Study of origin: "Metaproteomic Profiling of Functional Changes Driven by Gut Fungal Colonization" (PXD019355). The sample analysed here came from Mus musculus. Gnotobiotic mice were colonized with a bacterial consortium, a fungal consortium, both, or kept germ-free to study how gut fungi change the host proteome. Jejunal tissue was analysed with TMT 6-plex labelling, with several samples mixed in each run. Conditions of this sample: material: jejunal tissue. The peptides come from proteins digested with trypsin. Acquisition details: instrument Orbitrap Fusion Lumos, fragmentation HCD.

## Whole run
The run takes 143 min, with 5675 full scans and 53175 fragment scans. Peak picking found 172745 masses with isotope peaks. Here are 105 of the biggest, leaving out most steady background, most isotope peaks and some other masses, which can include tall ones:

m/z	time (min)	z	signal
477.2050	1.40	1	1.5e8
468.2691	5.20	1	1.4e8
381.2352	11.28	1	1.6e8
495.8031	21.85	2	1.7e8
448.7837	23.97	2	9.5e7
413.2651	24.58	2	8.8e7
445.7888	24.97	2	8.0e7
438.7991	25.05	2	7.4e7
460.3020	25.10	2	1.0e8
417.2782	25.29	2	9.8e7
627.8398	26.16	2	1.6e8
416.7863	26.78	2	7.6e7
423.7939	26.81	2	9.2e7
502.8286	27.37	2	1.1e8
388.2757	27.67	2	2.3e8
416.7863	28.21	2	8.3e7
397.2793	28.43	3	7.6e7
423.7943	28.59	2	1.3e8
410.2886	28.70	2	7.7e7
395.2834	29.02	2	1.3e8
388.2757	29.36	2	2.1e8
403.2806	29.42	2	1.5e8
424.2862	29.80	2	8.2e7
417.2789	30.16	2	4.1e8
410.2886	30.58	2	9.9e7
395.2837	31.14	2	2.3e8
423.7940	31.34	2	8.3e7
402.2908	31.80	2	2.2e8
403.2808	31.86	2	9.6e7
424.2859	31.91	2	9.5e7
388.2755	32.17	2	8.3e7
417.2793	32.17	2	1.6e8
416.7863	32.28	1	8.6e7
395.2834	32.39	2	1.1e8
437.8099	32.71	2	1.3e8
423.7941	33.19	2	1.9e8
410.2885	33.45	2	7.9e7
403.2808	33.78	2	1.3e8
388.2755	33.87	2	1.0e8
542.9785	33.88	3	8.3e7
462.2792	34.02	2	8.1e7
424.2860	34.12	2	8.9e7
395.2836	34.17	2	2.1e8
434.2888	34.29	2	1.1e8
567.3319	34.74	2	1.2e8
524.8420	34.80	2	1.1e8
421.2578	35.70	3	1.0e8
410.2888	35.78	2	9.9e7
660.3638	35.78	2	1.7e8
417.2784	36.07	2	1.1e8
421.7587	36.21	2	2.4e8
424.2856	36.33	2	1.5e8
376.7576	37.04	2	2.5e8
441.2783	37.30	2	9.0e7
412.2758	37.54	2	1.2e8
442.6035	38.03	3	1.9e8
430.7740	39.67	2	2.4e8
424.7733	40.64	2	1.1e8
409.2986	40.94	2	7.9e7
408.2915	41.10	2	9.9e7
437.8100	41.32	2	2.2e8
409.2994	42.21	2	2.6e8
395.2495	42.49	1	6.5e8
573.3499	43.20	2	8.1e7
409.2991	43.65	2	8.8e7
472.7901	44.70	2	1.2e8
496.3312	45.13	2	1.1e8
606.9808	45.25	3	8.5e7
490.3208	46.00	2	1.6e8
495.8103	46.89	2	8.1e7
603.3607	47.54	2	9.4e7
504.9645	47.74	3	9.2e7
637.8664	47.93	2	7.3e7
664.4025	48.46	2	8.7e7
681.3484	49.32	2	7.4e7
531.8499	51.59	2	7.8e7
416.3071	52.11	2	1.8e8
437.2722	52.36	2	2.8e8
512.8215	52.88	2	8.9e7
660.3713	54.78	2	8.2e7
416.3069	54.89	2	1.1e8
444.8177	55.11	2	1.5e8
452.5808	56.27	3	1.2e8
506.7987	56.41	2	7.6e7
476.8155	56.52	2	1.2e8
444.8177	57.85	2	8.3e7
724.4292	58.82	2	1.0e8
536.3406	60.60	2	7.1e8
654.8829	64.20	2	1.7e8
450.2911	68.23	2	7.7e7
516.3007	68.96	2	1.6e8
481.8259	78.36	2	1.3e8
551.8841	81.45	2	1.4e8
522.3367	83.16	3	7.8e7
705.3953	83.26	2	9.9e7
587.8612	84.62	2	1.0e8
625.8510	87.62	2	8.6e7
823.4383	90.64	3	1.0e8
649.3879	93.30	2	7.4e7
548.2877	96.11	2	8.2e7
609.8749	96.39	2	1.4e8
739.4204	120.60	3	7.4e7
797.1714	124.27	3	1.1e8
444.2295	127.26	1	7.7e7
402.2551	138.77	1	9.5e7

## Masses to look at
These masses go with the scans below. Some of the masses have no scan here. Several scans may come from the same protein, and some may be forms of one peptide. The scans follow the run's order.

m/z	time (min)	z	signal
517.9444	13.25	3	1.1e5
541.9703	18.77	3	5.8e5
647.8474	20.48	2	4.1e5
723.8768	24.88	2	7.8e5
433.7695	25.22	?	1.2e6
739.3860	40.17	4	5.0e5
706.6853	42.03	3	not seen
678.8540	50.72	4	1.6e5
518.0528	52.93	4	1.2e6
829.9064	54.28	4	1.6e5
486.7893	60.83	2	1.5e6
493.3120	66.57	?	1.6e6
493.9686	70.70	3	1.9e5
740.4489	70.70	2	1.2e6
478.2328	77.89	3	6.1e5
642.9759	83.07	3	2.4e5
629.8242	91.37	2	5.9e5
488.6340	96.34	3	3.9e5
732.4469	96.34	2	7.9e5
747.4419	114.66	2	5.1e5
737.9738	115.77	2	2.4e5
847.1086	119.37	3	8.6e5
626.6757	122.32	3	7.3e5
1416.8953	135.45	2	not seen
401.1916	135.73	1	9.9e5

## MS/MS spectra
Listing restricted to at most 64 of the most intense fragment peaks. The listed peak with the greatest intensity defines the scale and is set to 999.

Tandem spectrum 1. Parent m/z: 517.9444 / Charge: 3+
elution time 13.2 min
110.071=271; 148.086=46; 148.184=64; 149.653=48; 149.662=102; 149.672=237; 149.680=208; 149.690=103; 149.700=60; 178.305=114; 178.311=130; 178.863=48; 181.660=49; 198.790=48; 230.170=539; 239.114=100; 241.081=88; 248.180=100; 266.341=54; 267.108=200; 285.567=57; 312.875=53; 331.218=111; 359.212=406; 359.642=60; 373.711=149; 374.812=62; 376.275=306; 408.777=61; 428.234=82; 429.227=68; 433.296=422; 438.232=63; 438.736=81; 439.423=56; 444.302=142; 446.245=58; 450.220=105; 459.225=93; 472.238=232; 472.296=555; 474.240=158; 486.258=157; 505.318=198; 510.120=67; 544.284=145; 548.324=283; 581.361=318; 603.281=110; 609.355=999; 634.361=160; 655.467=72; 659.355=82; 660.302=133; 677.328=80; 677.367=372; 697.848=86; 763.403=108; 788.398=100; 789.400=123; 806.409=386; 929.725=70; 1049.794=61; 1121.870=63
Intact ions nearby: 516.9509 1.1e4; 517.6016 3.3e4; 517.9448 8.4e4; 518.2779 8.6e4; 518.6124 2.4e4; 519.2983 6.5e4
Best match: [TMT6plex]-EIHHEEDGK[TMT6plex]
Match confidence: 0.99
Source protein: High mobility group nucleosome-binding domain-containing protein 5 (Hmgn5, Q9JL35)
Labelled peaks: 609.355 -> b3 | 472.296 -> b2 | 230.170 -> cleaved tag | 433.296 -> y2 | 359.212 -> b1 | 806.409 -> y5 | 677.367 -> y4 | 581.361 -> a3 | 376.275 -> y1 | 548.324 -> y3 | 110.071 -> imm(H) | 472.238 -> y6^2 | 267.108 -> internal-HE | 373.711 -> b4^2 | 444.302 -> a2 | 331.218 -> a1 | 239.114 -> internal-HE-28 | 788.398 -> y5-18 | 659.355 -> y4-18 | 429.227 -> b5-18^2 | 438.232 -> b5^2

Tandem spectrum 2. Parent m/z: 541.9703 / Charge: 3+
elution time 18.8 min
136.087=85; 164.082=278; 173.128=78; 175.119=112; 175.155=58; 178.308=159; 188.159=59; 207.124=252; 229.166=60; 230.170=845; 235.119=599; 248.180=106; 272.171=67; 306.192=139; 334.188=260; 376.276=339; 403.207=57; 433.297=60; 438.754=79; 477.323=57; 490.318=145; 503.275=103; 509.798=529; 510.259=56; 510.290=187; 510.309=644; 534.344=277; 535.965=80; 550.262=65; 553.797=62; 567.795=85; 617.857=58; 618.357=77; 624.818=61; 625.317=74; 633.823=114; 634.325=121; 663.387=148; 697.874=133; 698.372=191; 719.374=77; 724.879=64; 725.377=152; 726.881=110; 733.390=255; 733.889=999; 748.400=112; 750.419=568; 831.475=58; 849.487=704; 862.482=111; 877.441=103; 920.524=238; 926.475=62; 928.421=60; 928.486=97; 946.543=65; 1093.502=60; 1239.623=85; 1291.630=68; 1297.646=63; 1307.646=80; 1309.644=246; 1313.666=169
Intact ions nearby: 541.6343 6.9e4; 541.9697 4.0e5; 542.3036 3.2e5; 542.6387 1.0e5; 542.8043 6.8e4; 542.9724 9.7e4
Best match: [TMT6plex]-C[Carbamidomethyl]K[TMT6plex]EEENK[TMT6plex]
Match confidence: 0.90
Source protein: High mobility group nucleosome-binding domain-containing protein 5 (Hmgn5, Q9JL35) (or a close relative)
Labelled peaks: 230.170 -> cleaved tag | 376.276 -> y1 | 490.318 -> y2 | 748.400 -> y4 | 503.275 -> b4^2 | 877.441 -> y5 | 567.795 -> b5^2 | 535.965 -> parent-18^3 | 438.754 -> b3^2 | 618.357 -> y6^2 13C | 625.317 -> b6^2 13C | 624.818 -> b6^2 | 617.857 -> y6^2

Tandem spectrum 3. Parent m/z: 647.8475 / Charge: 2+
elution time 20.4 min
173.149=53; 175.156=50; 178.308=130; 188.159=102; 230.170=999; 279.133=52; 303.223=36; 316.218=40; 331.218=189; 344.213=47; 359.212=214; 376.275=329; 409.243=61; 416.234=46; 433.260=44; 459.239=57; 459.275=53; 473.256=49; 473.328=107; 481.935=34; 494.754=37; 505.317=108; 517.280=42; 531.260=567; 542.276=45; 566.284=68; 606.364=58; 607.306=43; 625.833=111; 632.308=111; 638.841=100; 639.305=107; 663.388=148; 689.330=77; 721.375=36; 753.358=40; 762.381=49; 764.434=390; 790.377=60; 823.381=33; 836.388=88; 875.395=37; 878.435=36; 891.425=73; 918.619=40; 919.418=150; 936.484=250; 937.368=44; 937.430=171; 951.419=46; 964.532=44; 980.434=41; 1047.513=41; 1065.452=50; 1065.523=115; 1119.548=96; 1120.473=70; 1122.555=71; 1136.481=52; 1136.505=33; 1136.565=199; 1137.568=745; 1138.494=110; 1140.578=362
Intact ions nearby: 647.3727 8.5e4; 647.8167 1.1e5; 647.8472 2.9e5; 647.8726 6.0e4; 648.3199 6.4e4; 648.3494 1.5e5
Best match: [TMT6plex]-EGDTGTEK[TMT6plex]
Match confidence: 0.99
Source protein: High mobility group nucleosome-binding domain-containing protein 5 (Hmgn5, Q9JL35)
Labelled peaks: 230.170 -> cleaved tag | 531.260 -> b3 | 764.434 -> y5 | 376.275 -> y1 | 936.484 -> y7 | 359.212 -> b1 | 331.218 -> a1 | 919.418 -> b7 | 663.388 -> y4 | 632.308 -> b4 | 505.317 -> y2 | 638.841 -> parent-18^2 | 689.330 -> b5 | 891.425 -> a7 | 790.377 -> b6 | 606.364 -> y3 | 762.381 -> a6 | 416.234 -> b2

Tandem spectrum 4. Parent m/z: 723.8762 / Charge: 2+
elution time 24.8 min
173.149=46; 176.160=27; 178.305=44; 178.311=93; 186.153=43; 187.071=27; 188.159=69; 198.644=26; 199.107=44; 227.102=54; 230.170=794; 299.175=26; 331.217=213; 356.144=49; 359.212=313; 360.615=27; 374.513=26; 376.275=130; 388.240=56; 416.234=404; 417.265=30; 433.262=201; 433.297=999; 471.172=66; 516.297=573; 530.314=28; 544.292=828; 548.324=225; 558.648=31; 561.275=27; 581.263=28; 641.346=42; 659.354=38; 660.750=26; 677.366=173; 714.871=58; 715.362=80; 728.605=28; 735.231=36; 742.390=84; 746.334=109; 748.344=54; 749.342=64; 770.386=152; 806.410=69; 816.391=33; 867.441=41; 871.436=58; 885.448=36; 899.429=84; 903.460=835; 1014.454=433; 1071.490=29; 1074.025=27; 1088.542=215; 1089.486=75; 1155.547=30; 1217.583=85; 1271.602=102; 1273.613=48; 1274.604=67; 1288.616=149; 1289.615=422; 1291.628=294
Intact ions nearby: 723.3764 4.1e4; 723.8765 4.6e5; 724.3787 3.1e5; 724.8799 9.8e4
Best match: [TMT6plex]-EGQPEEDGK[TMT6plex]
Match confidence: 0.99
Source protein: High mobility group nucleosome-binding domain-containing protein 5 (Hmgn5, Q9JL35)
Labelled peaks: 433.297 -> y2 | 903.460 -> y6 | 544.292 -> b3 | 230.170 -> cleaved tag | 516.297 -> a3 | 1014.454 -> b7 | 416.234 -> b2 | 359.212 -> b1 | 548.324 -> y3 | 1088.542 -> y8 | 331.217 -> a1 | 677.366 -> y4 | 770.386 -> b5 | 376.275 -> y1 | 742.390 -> a5 | 899.429 -> b6 | 715.362 -> parent-17^2 | 806.410 -> y5 | 471.172 -> internal-PEED | 714.871 -> parent-18^2 | 871.436 -> a6 | 388.240 -> a2 | 227.102 -> internal-PE | 356.144 -> internal-PEE | 199.107 -> internal-PE-28 | 641.346 -> b4 | 659.354 -> y4-18 | 885.448 -> y6-18 | 530.314 -> y3-18

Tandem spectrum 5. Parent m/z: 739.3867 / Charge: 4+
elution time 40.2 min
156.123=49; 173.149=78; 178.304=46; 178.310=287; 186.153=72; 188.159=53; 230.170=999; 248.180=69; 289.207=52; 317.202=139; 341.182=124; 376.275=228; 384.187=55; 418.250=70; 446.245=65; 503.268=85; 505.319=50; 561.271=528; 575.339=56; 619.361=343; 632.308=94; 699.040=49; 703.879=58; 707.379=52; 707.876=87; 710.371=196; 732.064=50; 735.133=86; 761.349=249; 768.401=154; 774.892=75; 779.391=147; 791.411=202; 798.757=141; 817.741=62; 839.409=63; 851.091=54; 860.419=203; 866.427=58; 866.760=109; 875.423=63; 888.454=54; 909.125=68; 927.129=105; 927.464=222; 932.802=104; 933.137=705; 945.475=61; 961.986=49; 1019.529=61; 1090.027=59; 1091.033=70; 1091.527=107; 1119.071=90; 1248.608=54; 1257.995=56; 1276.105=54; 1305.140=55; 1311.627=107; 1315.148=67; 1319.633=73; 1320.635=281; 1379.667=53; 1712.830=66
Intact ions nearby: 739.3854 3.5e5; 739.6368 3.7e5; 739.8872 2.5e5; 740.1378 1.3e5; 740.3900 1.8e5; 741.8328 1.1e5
Best match: [TMT6plex]-SEDAEVSK[TMT6plex]DEEEK[TMT6plex]GDNEK[TMT6plex]
Match confidence: 0.99
Source protein: High mobility group nucleosome-binding domain-containing protein 5 (Hmgn5, Q9JL35)
Labelled peaks: 230.170 -> cleaved tag | 561.271 -> b3 | 619.361 -> y3 | 761.349 -> b5 | 376.275 -> y1 | 860.419 -> b6 | 791.411 -> y5 | 710.371 -> b9^2 | 768.401 -> y9^2 | 779.391 -> b15^3 | 798.757 -> y15^3 | 317.202 -> b1 | 632.308 -> b4 | 735.133 -> parent-17^4 | 774.892 -> b10^2 | 418.250 -> a2 | 446.245 -> b2 | 839.409 -> b11^2 | 703.879 -> y8^2 | 289.207 -> a1 | 732.064 -> y13^3 | 505.319 -> y2 | 699.040 -> y12^3

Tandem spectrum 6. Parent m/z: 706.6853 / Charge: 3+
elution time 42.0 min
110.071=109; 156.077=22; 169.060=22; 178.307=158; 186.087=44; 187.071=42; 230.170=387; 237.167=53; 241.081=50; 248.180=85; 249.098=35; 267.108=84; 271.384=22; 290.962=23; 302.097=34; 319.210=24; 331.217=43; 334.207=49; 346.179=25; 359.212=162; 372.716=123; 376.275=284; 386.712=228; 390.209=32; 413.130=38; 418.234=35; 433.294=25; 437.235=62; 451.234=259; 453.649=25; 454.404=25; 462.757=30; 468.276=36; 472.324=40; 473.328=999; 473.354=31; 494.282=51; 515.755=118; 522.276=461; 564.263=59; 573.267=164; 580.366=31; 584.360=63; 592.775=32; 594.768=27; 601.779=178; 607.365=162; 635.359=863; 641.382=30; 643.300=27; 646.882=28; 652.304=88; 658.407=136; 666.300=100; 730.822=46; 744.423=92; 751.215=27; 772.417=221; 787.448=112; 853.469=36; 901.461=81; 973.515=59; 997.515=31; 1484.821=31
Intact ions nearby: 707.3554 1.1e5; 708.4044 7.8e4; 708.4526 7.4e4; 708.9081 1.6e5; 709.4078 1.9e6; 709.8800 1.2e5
Best match: [TMT6plex]-EYLHEEDGEEGQPK[TMT6plex]
Match confidence: 0.99
Source protein: High mobility group nucleosome-binding domain-containing protein 5 (Hmgn5, Q9JL35)
Labelled peaks: 473.328 -> y2 | 635.359 -> b3 | 522.276 -> b2 | 230.170 -> cleaved tag | 376.275 -> y1 | 451.234 -> b5^2 | 386.712 -> b4^2 | 772.417 -> b4 | 601.779 -> b8^2 | 573.267 -> b7^2 | 607.365 -> a3 | 359.212 -> b1 | 658.407 -> y4 | 515.755 -> b6^2 | 787.448 -> y5 | 110.071 -> imm(H) | 666.300 -> b9^2 | 744.423 -> a4 | 267.108 -> internal-HE | 901.461 -> b5 | 584.360 -> y3-17 | 564.263 -> b7-18^2 | 973.515 -> y7 | 237.167 -> y2^2 | 494.282 -> a2 | 730.822 -> b10^2 | 186.087 -> internal-GQ | 331.217 -> a1 | 187.071 -> internal-GE | 249.098 -> internal-HE-18 | 302.097 -> internal-EDG | 592.775 -> b8-18^2 | 641.382 -> y4-17 | 169.060 -> internal-GE-18

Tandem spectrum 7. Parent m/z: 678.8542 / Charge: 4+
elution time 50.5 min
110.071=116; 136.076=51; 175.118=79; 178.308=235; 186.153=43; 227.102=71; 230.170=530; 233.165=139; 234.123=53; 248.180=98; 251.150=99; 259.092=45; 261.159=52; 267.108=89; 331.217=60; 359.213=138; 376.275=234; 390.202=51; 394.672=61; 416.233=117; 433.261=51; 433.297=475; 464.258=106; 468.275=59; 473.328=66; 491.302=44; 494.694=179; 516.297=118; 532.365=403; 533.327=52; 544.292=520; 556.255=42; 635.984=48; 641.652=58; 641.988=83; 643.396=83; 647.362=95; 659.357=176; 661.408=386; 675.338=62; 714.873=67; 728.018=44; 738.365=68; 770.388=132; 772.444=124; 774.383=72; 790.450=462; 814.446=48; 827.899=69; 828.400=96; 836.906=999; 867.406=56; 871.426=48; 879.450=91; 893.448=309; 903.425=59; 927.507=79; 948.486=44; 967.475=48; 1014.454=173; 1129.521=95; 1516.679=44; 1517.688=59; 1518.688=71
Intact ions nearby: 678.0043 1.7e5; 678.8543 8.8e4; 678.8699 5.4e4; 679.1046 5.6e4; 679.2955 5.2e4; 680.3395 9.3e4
Against scan 4, the neutral mass is about 1265.65 Da heavier. Shared peaks include that scan's b1, b2, b3, b5, b7, y1 and y2.
Best match: [TMT6plex]-EGQPEEDGK[TMT6plex]EDLHEEVGK[TMT6plex]
Match confidence: 0.99
Source protein: High mobility group nucleosome-binding domain-containing protein 5 (Hmgn5, Q9JL35)
Labelled peaks: 836.906 -> b11^2 | 230.170 -> cleaved tag | 544.292 -> b3 | 433.297 -> y2 | 790.450 -> y5 | 532.365 -> y3 | 661.408 -> y4 | 893.448 -> b12^2 | 376.275 -> y1 | 659.357 -> internal-EDGK[TMT6plex] | 1014.454 -> b7 | 359.213 -> b1 | 770.388 -> b5 | 772.444 -> y5-18 | 516.297 -> a3 | 416.233 -> b2 | 110.071 -> imm(H) | 464.258 -> y6^2 | 251.150 -> internal-LH | 828.400 -> b11-17^2 | 267.108 -> internal-HE | 641.988 -> b13^3 13C | 643.396 -> y4-18 | 927.507 -> y6 | 227.102 -> internal-PE | 827.899 -> b11-18^2 | 714.873 -> b9^2 | 331.217 -> a1 | 641.652 -> b13^3 | 259.092 -> internal-EE

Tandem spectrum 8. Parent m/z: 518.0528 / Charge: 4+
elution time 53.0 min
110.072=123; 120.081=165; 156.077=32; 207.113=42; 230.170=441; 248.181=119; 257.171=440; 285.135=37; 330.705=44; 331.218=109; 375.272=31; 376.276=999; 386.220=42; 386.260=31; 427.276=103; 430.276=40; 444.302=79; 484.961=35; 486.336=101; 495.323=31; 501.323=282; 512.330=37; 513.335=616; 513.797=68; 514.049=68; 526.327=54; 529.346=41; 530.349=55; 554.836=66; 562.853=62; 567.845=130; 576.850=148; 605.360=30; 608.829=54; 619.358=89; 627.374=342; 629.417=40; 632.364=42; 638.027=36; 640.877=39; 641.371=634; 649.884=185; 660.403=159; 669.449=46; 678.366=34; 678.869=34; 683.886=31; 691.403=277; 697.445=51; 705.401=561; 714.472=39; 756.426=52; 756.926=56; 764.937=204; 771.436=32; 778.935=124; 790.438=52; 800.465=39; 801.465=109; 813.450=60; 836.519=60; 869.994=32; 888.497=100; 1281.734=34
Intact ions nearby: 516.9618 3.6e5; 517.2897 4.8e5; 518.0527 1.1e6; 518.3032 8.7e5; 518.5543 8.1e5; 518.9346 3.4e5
Best match: [TMT6plex]-TLGPVRPTTEQFHK[TMT6plex]
Match confidence: 0.99
Source protein: NPC1-like intracellular cholesterol transporter 1 (Npc1l1, Q6T3U4)
Labelled peaks: 376.276 -> y1 | 641.371 -> b10^2 | 513.335 -> y2 | 705.401 -> b11^2 | 230.170 -> cleaved tag | 257.171 -> y2^2 | 501.323 -> b3 | 120.081 -> imm(F) | 660.403 -> y3 | 576.850 -> b9^2 | 567.845 -> b9-18^2 | 778.935 -> b12^2 | 110.072 -> imm(H) | 331.218 -> b1 | 427.276 -> b6^2 | 444.302 -> b2 | 514.049 -> parent-17^4 13C | 513.797 -> parent-17^4 | 813.450 -> y12^2 | 836.519 -> b6-17 | 526.327 -> b8^2 | 608.829 -> y8^2 | 697.445 -> b5 | 669.449 -> a5 | 330.705 -> y3^2 | 386.220 -> y4-17^2 | 632.364 -> b10-18^2 | 285.135 -> internal-FH | 1281.734 -> b10 | 678.869 -> y9-17^2 13C | 678.366 -> y9-17^2 | 869.994 -> y13^2 | 771.436 -> y4-17 | 495.323 -> y2-18

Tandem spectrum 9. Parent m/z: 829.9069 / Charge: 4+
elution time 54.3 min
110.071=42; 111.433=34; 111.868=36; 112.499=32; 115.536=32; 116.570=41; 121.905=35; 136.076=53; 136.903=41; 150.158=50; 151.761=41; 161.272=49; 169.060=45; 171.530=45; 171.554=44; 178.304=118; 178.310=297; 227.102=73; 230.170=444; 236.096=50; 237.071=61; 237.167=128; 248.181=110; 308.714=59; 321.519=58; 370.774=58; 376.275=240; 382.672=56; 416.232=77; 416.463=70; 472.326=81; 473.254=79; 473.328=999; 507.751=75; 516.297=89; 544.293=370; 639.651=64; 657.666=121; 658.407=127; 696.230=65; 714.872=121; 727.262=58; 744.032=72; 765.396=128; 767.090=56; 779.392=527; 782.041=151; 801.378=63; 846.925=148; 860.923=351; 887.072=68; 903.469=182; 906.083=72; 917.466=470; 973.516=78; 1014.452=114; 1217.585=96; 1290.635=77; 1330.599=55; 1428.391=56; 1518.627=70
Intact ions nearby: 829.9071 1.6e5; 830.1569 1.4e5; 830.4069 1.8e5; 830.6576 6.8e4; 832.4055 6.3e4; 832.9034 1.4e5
Relative to scan 6, this peptide measures about 1198.56 Da heavier. The peaks in common include that scan's y1, y2, y2^2, y4 and y7.
Best match: [TMT6plex]-EGQPEEDGK[TMT6plex]EYLHEEDGEEGQPK[TMT6plex]
Match confidence: 0.99
Source protein: High mobility group nucleosome-binding domain-containing protein 5 (Hmgn5, Q9JL35)
Labelled peaks: 473.328 -> y2 | 779.392 -> b10^2 | 917.466 -> b12^2 | 230.170 -> cleaved tag | 544.293 -> b3 | 860.923 -> b11^2 | 376.275 -> y1 | 782.041 -> b16^3 | 237.167 -> y2^2 | 658.407 -> y4 | 714.872 -> b9^2 | 657.666 -> b13^3 | 1014.452 -> b7 | 1217.585 -> y9 | 516.297 -> a3 | 973.516 -> y7 | 416.232 -> b2 | 227.102 -> internal-PE | 906.083 -> b20^3 | 887.072 -> b19^3 | 136.076 -> imm(Y) | 110.071 -> imm(H)

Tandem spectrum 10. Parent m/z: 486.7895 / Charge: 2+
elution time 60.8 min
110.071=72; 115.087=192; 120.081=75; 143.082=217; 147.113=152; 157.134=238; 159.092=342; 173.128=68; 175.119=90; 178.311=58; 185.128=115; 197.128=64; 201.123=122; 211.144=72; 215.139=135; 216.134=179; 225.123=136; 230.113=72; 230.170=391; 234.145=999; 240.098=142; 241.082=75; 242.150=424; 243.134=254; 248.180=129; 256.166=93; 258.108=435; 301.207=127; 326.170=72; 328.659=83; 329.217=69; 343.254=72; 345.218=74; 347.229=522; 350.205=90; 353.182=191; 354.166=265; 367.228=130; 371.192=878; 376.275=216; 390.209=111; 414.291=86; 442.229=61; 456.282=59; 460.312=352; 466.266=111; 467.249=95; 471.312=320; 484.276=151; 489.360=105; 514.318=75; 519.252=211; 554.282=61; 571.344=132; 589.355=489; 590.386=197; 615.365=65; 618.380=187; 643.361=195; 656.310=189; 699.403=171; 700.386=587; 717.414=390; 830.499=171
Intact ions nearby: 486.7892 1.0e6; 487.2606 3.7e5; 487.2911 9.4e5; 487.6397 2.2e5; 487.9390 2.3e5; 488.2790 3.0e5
Best match: AALSLWRR
Match confidence: 0.95
Source protein: Fanconi anemia group A protein homolog (Fanca, Q9JL70)
Labelled peaks: 700.386 -> y5-17 | 717.414 -> y5 | 159.092 -> imm(W) | 143.082 -> b2 | 115.087 -> a2 | 699.403 -> y5-18 | 830.499 -> y6 | 256.166 -> b3 | 350.205 -> y5-18^2 | 175.119 -> y1 | 456.282 -> b5

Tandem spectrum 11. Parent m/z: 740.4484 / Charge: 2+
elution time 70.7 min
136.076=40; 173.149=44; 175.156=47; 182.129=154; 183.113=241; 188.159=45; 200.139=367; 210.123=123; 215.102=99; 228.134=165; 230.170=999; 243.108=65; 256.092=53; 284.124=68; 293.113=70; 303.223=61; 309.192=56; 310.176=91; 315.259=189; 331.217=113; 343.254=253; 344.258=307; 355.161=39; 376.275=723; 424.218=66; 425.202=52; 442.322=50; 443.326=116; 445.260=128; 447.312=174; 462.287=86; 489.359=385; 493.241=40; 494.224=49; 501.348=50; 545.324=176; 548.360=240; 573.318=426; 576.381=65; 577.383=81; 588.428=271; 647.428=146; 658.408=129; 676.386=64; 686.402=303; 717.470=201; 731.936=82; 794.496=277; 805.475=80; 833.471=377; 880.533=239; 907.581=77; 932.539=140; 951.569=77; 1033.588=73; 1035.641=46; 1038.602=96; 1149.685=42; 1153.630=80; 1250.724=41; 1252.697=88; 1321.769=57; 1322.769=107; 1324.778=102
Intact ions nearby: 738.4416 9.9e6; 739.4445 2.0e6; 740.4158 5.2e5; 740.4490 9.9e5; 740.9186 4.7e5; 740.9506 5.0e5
Best match: [TMT6plex]-TNQIFVTAK[TMT6plex]
Match confidence: 0.99
Source protein: NPC1-like intracellular cholesterol transporter 1 (Npc1l1, Q6T3U4)
Labelled peaks: 230.170 -> cleaved tag | 376.275 -> y1 | 573.318 -> b3 | 833.471 -> b5 | 686.402 -> b4 | 794.496 -> y5 | 548.360 -> y3 | 545.324 -> a3 | 447.312 -> y2 | 647.428 -> y4 | 932.539 -> b6 | 658.408 -> a4 | 445.260 -> b2 | 331.217 -> b1 | 731.936 -> parent-17^2 | 805.475 -> a5 | 907.581 -> y6 | 1033.588 -> b7 | 303.223 -> a1 | 1035.641 -> y7 | 1149.685 -> y8

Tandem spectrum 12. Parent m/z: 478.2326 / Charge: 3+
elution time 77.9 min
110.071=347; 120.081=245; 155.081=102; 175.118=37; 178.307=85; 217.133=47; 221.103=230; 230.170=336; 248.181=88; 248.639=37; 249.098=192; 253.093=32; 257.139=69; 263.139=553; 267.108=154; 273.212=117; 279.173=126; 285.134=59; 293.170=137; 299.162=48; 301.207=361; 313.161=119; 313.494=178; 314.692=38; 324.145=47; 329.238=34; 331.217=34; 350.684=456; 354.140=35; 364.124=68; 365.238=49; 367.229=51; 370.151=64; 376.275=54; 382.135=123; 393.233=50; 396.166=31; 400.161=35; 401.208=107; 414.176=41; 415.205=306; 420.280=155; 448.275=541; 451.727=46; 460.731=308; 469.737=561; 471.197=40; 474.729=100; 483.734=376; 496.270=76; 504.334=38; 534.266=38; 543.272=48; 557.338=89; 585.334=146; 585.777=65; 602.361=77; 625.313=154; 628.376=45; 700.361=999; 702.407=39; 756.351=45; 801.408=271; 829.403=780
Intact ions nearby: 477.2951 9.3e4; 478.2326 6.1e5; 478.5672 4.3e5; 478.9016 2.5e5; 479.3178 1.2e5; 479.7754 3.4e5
Best match: [TMT6plex]-AFHDEHFGPF
Match confidence: 0.99
Source protein: NPC1-like intracellular cholesterol transporter 1 (Npc1l1, Q6T3U4)
Labelled peaks: 700.361 -> b4 | 829.403 -> b5 | 263.139 -> y2 | 448.275 -> b2 | 350.684 -> b4^2 | 483.734 -> b6^2 | 301.207 -> b1 | 110.071 -> imm(H) | 230.170 -> cleaved tag | 415.205 -> b5^2 | 801.408 -> a5 | 120.081 -> imm(F) | 249.098 -> internal-EH-18 | 420.280 -> a2 | 267.108 -> internal-EH | 585.334 -> b3 | 293.170 -> b3^2 | 382.135 -> internal-HDE | 273.212 -> a1 | 155.081 -> internal-GP | 474.729 -> b6-18^2 | 557.338 -> a3 | 257.139 -> internal-FH-28 | 364.124 -> internal-HDE-18 | 585.777 -> b8^2 | 285.134 -> internal-FH | 414.176 -> internal-EHF | 471.197 -> internal-EHFG | 400.161 -> internal-FHD | 253.093 -> internal-HD | 396.166 -> internal-EHF-18

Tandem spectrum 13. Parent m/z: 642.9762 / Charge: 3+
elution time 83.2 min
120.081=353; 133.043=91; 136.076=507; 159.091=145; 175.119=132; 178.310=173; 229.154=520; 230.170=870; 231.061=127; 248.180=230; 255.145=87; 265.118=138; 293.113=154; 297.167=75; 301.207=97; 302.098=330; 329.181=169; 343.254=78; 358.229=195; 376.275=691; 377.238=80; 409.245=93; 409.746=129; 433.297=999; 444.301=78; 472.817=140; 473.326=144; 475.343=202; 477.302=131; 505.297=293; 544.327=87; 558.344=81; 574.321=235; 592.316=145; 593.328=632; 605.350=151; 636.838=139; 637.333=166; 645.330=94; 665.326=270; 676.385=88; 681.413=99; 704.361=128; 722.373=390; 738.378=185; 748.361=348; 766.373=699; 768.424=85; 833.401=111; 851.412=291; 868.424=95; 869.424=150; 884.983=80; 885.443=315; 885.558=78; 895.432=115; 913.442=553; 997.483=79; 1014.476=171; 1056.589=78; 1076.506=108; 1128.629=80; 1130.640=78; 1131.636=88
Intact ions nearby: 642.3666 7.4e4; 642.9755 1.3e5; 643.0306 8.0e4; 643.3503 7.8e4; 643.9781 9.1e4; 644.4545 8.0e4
Best match: [TMT6plex]-AGFC[Carbamidomethyl]TFYEEC[Carbamidomethyl]GK[TMT6plex]
Match confidence: 0.99
Source protein: NPC1-like intracellular cholesterol transporter 1 (Npc1l1, Q6T3U4)
Labelled peaks: 433.297 -> y2 | 230.170 -> cleaved tag | 766.373 -> b5 | 376.275 -> y1 | 593.328 -> y3 | 913.442 -> b6 | 136.076 -> imm(Y) | 722.373 -> y4 | 120.081 -> imm(F) | 748.361 -> b5-18 | 885.443 -> a6 | 505.297 -> b3 | 851.412 -> y5 | 665.326 -> b4 | 358.229 -> b2 | 738.378 -> a5 | 1014.476 -> y6 | 637.333 -> a4 | 293.113 -> internal-YE | 265.118 -> internal-YE-28 | 477.302 -> a3 | 704.361 -> y4-18 | 895.432 -> b6-18 | 833.401 -> y5-18 | 1076.506 -> b7 | 301.207 -> b1 | 133.043 -> imm(C(cam)) | 297.167 -> y3^2

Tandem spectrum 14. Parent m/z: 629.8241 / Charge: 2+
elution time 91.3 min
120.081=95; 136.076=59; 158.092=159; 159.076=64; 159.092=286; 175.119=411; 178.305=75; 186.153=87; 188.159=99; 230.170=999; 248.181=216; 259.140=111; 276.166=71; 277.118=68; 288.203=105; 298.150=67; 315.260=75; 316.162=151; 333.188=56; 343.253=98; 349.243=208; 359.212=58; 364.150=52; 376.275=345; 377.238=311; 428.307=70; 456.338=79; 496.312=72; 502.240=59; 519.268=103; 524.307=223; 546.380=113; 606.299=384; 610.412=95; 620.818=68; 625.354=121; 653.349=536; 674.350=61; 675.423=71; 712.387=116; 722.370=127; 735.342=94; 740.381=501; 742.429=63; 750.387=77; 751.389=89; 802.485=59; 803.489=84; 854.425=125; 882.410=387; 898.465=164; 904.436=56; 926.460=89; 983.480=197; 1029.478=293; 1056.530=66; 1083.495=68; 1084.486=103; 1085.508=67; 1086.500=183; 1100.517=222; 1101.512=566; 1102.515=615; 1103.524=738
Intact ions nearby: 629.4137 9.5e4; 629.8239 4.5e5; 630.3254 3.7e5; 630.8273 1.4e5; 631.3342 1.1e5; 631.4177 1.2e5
Best match: [TMT6plex]-FFESWGTR
Match confidence: 0.99
Source protein: NPC1-like intracellular cholesterol transporter 1 (Npc1l1, Q6T3U4)
Labelled peaks: 230.170 -> cleaved tag | 653.349 -> b3 | 740.381 -> b4 | 175.119 -> y1 | 882.410 -> y7 | 606.299 -> y5 | 377.238 -> b1 | 159.092 -> imm(W) | 524.307 -> b2 | 349.243 -> a1 | 983.480 -> b6 | 898.465 -> a5 | 158.092 -> y1-17 | 316.162 -> y3-17 | 722.370 -> b4-18 | 625.354 -> a3 | 712.387 -> a4 | 259.140 -> y2-17 | 519.268 -> y4 | 120.081 -> imm(F) | 735.342 -> y6 | 926.460 -> b5 | 496.312 -> a2 | 276.166 -> y2 | 620.818 -> parent-18^2 | 277.118 -> internal-FE | 159.076 -> internal-GT | 502.240 -> y4-17 | 333.188 -> y3 | 364.150 -> internal-FES

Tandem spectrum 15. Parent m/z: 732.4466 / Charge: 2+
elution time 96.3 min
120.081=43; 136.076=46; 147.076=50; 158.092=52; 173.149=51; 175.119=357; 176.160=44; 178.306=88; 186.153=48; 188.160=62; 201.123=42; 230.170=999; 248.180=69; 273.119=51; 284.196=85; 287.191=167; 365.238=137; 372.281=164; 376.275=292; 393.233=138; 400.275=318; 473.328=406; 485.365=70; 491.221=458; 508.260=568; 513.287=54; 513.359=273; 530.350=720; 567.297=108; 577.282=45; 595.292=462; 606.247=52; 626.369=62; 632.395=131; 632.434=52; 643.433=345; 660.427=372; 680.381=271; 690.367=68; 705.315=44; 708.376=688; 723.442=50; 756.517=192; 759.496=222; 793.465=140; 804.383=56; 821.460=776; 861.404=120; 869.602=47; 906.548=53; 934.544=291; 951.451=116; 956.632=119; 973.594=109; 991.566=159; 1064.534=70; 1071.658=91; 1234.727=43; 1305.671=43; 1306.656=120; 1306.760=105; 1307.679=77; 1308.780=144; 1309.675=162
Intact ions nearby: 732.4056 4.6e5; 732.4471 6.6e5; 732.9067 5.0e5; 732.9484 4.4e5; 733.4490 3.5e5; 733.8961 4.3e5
Best match: [TMT6plex]-YDSLLLGPK[TMT6plex]
Match confidence: 0.99
Source protein: NPC1-like intracellular cholesterol transporter 1 (Npc1l1, Q6T3U4)
Labelled peaks: 230.170 -> cleaved tag | 821.460 -> b5 | 530.350 -> y3 | 708.376 -> b4 | 508.260 -> b2 | 595.292 -> b3 | 473.328 -> y2 | 643.433 -> y4 | 376.275 -> y1 | 934.544 -> b6 | 680.381 -> a4 | 756.517 -> y5 | 991.566 -> b7 | 793.465 -> a5 | 393.233 -> b1 | 365.238 -> a1 | 956.632 -> y7 | 567.297 -> a3 | 1071.658 -> y8 | 284.196 -> internal-LLG | 690.367 -> b4-18 | 906.548 -> a6 | 723.442 -> parent-18^2 | 869.602 -> y6 | 136.076 -> imm(Y) | 577.282 -> b3-18 | 201.123 -> internal-SL

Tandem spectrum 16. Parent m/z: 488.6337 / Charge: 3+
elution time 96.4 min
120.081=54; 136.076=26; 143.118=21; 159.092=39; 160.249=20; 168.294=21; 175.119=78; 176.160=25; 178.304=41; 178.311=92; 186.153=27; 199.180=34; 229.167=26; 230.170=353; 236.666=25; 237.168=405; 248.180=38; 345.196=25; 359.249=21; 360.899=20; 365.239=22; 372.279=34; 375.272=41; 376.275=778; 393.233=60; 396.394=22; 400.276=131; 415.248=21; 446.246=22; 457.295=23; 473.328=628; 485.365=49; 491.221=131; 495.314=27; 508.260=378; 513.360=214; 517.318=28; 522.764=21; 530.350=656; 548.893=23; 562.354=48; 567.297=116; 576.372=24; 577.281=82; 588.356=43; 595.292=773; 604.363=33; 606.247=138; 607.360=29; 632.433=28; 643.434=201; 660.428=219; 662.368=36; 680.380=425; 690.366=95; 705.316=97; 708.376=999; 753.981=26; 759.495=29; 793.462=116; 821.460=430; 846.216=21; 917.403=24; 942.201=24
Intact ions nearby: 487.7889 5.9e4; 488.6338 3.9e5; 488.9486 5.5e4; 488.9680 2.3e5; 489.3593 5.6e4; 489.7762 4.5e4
The same neutral mass as scan 15, in a different charge state and at about the same time. The peaks in common include that scan's b2, b3, b4, b5, y1, y2, y3 and y4.
Best match: [TMT6plex]-YDSLLLGPK[TMT6plex]
Match confidence: 0.99
Source protein: NPC1-like intracellular cholesterol transporter 1 (Npc1l1, Q6T3U4)
Labelled peaks: 708.376 -> b4 | 376.275 -> y1 | 595.292 -> b3 | 530.350 -> y3 | 473.328 -> y2 | 821.460 -> b5 | 680.380 -> a4 | 237.168 -> y2^2 | 508.260 -> b2 | 230.170 -> cleaved tag | 643.434 -> y4 | 567.297 -> a3 | 793.462 -> a5 | 690.366 -> b4-18 | 577.281 -> b3-18 | 393.233 -> b1 | 136.076 -> imm(Y) | 365.239 -> a1 | 359.249 -> y1-17

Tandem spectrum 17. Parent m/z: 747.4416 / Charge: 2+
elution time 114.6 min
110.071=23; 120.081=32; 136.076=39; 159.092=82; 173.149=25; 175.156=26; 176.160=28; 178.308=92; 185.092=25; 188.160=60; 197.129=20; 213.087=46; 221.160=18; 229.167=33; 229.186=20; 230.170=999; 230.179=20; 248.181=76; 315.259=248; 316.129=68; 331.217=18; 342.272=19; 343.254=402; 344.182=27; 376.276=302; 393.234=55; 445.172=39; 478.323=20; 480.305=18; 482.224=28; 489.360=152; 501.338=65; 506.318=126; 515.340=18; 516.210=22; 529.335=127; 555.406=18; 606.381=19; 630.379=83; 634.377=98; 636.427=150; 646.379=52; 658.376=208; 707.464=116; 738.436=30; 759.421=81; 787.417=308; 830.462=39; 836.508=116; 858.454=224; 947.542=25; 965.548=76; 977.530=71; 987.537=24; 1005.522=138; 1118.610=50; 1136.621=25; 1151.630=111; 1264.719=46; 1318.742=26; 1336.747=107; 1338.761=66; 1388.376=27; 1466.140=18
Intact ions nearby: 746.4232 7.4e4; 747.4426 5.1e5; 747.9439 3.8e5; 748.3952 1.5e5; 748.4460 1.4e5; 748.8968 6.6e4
Best match: [TMT6plex]-LWEEAFLK[TMT6plex]
Match confidence: 0.99
Source protein: NPC1-like intracellular cholesterol transporter 1 (Npc1l1, Q6T3U4)
Labelled peaks: 230.170 -> cleaved tag | 343.254 -> b1 | 787.417 -> b4 | 376.276 -> y1 | 315.259 -> a1 | 858.454 -> b5 | 658.376 -> b3 | 489.360 -> y2 | 636.427 -> y3 | 1005.522 -> b6 | 529.335 -> b2 | 707.464 -> y4 | 836.508 -> y5 | 1151.630 -> y7 | 630.379 -> a3 | 159.092 -> imm(W) | 759.421 -> a4 | 965.548 -> y6 | 977.530 -> a6 | 316.129 -> internal-WE | 501.338 -> a2 | 1118.610 -> b7 | 445.172 -> internal-WEE | 830.462 -> a5 | 120.081 -> imm(F) | 738.436 -> parent-18^2 | 947.542 -> y6-18 | 516.210 -> internal-WEEA

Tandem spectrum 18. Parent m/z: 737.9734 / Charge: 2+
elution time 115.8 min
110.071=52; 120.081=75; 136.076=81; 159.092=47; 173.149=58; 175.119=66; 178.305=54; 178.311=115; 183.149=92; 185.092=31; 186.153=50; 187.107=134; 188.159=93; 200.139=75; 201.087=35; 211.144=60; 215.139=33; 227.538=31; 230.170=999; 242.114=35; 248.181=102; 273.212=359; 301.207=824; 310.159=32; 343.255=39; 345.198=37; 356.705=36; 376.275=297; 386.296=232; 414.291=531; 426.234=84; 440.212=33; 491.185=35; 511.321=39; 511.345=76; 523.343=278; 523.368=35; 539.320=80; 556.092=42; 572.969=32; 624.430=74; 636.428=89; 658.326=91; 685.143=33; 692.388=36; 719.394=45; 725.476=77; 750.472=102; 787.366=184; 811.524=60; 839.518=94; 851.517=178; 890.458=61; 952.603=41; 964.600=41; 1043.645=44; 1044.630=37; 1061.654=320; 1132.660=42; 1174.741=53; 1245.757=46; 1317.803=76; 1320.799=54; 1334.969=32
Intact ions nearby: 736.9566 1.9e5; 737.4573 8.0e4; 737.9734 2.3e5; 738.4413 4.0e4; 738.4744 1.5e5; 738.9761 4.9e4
Best match: [TMT6plex]-ALPLTNLFK[TMT6plex]
Match confidence: 0.99
Source protein: Exportin-2 (Cse1l, Q9ERK4)
Labelled peaks: 230.170 -> cleaved tag | 301.207 -> b1 | 414.291 -> b2 | 273.212 -> a1 | 1061.654 -> y7 | 376.275 -> y1 | 523.343 -> y2 | 386.296 -> a2 | 851.517 -> y5 | 750.472 -> y4 | 839.518 -> b6 | 183.149 -> internal-LP-28 | 636.428 -> y3 | 426.234 -> internal-PLTN | 539.320 -> internal-PLTNL | 725.476 -> b5 | 511.345 -> b3 | 120.081 -> imm(F) | 624.430 -> b4 | 811.524 -> a6 | 211.144 -> internal-LP | 1174.741 -> y8 | 1043.645 -> y7-18 | 952.603 -> b7 | 964.600 -> y6 | 1044.630 -> y7-17 | 215.139 -> internal-LT

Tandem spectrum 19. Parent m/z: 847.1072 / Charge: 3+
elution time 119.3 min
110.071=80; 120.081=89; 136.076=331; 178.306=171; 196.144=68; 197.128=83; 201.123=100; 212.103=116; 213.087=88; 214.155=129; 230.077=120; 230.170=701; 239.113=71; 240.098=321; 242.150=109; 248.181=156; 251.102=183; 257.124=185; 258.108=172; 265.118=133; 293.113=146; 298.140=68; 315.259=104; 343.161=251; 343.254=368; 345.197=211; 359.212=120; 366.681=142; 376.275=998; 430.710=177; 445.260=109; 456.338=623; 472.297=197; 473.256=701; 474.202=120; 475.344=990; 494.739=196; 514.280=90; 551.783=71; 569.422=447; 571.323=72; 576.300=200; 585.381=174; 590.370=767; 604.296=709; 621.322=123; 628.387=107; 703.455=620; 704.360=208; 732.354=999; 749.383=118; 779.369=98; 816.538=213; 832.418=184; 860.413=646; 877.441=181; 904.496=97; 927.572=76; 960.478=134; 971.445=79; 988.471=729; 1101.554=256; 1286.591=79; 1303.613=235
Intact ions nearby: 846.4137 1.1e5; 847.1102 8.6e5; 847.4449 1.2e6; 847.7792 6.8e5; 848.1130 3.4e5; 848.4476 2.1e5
Best match: [TMT6plex]-DQMQQQLSDYEQLLDVK[TMT6plex]
Match confidence: 0.99
Source protein: Lamin-B1 (Lmnb1, P14733)
Labelled peaks: 732.354 -> b4 | 376.275 -> y1 | 475.344 -> y2 | 590.370 -> y3 | 988.471 -> b6 | 604.296 -> b3 | 230.170 -> cleaved tag | 473.256 -> b2 | 860.413 -> b5 | 703.455 -> y4 | 136.076 -> imm(Y) | 240.098 -> internal-EQ-18 | 1101.554 -> b7 | 1303.613 -> b9 | 816.538 -> y5 | 345.197 -> b1 | 704.360 -> a4 | 576.300 -> a3 | 257.124 -> internal-QQ | 832.418 -> a5 | 258.108 -> internal-EQ | 293.113 -> internal-YE | 960.478 -> a6 | 265.118 -> internal-YE-28 | 214.155 -> internal-QL-28 | 242.150 -> internal-QL | 445.260 -> a2 | 201.123 -> internal-LS | 1286.591 -> b9-17 | 971.445 -> b6-17 | 927.572 -> y6-17

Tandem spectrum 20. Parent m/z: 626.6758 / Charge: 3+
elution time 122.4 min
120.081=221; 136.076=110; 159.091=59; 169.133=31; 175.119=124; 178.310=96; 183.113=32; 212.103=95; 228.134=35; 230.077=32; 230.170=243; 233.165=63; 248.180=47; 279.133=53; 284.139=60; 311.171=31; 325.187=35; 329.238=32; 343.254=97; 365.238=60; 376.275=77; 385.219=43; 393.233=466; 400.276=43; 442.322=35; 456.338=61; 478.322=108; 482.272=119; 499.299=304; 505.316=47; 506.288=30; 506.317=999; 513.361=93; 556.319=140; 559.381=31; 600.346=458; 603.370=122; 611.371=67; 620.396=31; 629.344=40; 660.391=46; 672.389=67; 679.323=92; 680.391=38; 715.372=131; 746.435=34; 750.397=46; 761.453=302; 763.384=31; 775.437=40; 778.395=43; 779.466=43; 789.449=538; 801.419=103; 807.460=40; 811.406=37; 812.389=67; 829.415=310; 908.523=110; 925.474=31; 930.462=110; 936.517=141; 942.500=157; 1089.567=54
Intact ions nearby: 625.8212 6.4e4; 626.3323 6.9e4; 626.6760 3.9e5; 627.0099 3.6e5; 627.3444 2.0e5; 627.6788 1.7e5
Best match: [TMT6plex]-YLPWFLNDTPNIR
Match confidence: 0.99
Source protein: NPC1-like intracellular cholesterol transporter 1 (Npc1l1, Q6T3U4)
Labelled peaks: 506.317 -> b2 | 789.449 -> b4 | 393.233 -> b1 | 600.346 -> y5 | 829.415 -> y7 | 499.299 -> y4 | 761.453 -> a4 | 230.170 -> cleaved tag | 120.081 -> imm(F) | 942.500 -> y8 | 936.517 -> b5 | 715.372 -> y6 | 175.119 -> y1 | 603.370 -> b3 | 482.272 -> y4-17 | 136.076 -> imm(Y) | 908.523 -> a5 | 478.322 -> a2 | 212.103 -> internal-PN | 812.389 -> y7-17 | 284.139 -> internal-PW | 365.238 -> a1 | 159.091 -> imm(W) | 1089.567 -> y9 | 385.219 -> y3-17 | 811.406 -> y7-18 | 228.134 -> internal-LN | 325.187 -> internal-PNI | 230.077 -> internal-ND | 925.474 -> y8-17

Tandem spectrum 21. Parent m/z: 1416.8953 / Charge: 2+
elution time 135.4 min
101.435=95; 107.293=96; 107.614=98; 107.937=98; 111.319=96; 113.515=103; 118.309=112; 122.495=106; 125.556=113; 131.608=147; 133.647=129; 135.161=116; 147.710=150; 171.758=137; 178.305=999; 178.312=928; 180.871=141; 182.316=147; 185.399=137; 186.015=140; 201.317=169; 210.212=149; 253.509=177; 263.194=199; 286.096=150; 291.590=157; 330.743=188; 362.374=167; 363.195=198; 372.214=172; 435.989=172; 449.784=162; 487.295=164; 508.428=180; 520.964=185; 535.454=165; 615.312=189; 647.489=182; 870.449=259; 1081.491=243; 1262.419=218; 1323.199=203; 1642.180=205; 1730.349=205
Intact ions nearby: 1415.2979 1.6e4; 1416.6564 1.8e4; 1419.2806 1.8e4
Best match: no reliable match

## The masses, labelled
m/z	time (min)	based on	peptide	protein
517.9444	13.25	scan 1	[TMT6plex]-EIHHEEDGK[TMT6plex]	Hmgn5
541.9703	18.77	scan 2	[TMT6plex]-C[Carbamidomethyl]K[TMT6plex]EEENK[TMT6plex]	Hmgn5 (or a close relative)
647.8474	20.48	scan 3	[TMT6plex]-EGDTGTEK[TMT6plex]	Hmgn5
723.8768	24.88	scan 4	[TMT6plex]-EGQPEEDGK[TMT6plex]	Hmgn5
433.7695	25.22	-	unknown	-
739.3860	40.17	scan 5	[TMT6plex]-SEDAEVSK[TMT6plex]DEEEK[TMT6plex]GDNEK[TMT6plex]	Hmgn5
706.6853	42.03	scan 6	[TMT6plex]-EYLHEEDGEEGQPK[TMT6plex]	Hmgn5
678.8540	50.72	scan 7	[TMT6plex]-EGQPEEDGK[TMT6plex]EDLHEEVGK[TMT6plex]	Hmgn5
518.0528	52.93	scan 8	[TMT6plex]-TLGPVRPTTEQFHK[TMT6plex]	Npc1l1
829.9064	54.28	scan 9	[TMT6plex]-EGQPEEDGK[TMT6plex]EYLHEEDGEEGQPK[TMT6plex]	Hmgn5
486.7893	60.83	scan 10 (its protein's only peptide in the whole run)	AALSLWRR	Fanca (rests on one peptide)
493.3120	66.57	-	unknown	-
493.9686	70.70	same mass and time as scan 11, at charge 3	[TMT6plex]-TNQIFVTAK[TMT6plex]	Npc1l1
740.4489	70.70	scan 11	[TMT6plex]-TNQIFVTAK[TMT6plex]	Npc1l1
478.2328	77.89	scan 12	[TMT6plex]-AFHDEHFGPF	Npc1l1
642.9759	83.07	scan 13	[TMT6plex]-AGFC[Carbamidomethyl]TFYEEC[Carbamidomethyl]GK[TMT6plex]	Npc1l1
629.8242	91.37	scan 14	[TMT6plex]-FFESWGTR	Npc1l1
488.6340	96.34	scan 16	[TMT6plex]-YDSLLLGPK[TMT6plex]	Npc1l1
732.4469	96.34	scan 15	[TMT6plex]-YDSLLLGPK[TMT6plex]	Npc1l1
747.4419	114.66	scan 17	[TMT6plex]-LWEEAFLK[TMT6plex]	Npc1l1
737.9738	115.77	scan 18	[TMT6plex]-ALPLTNLFK[TMT6plex]	Cse1l
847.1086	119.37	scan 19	[TMT6plex]-DQMQQQLSDYEQLLDVK[TMT6plex]	Lmnb1
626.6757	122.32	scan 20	[TMT6plex]-YLPWFLNDTPNIR	Npc1l1
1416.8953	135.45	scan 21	unknown	-
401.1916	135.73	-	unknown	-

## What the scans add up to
- Scans 1, 2, 3, 4, 5, 6, 7 and 9: 8 peptides of High mobility group nucleosome-binding domain-containing protein 5 (Hmgn5, Q9JL35). These scans cover residues 167-184, 203-210, 226-232, 237-254 and 273-304 of its 406 residues. 1 of the peptides could also come from a close relative.
- Scans 8, 11, 12, 13, 14, 15, 16, 17 and 20: 8 peptides of NPC1-like intracellular cholesterol transporter 1 (Npc1l1, Q6T3U4). These scans cover residues 29-40, 340-347, 395-404, 407-415, 422-430, 591-598 and 998-1024 of its 1333 residues.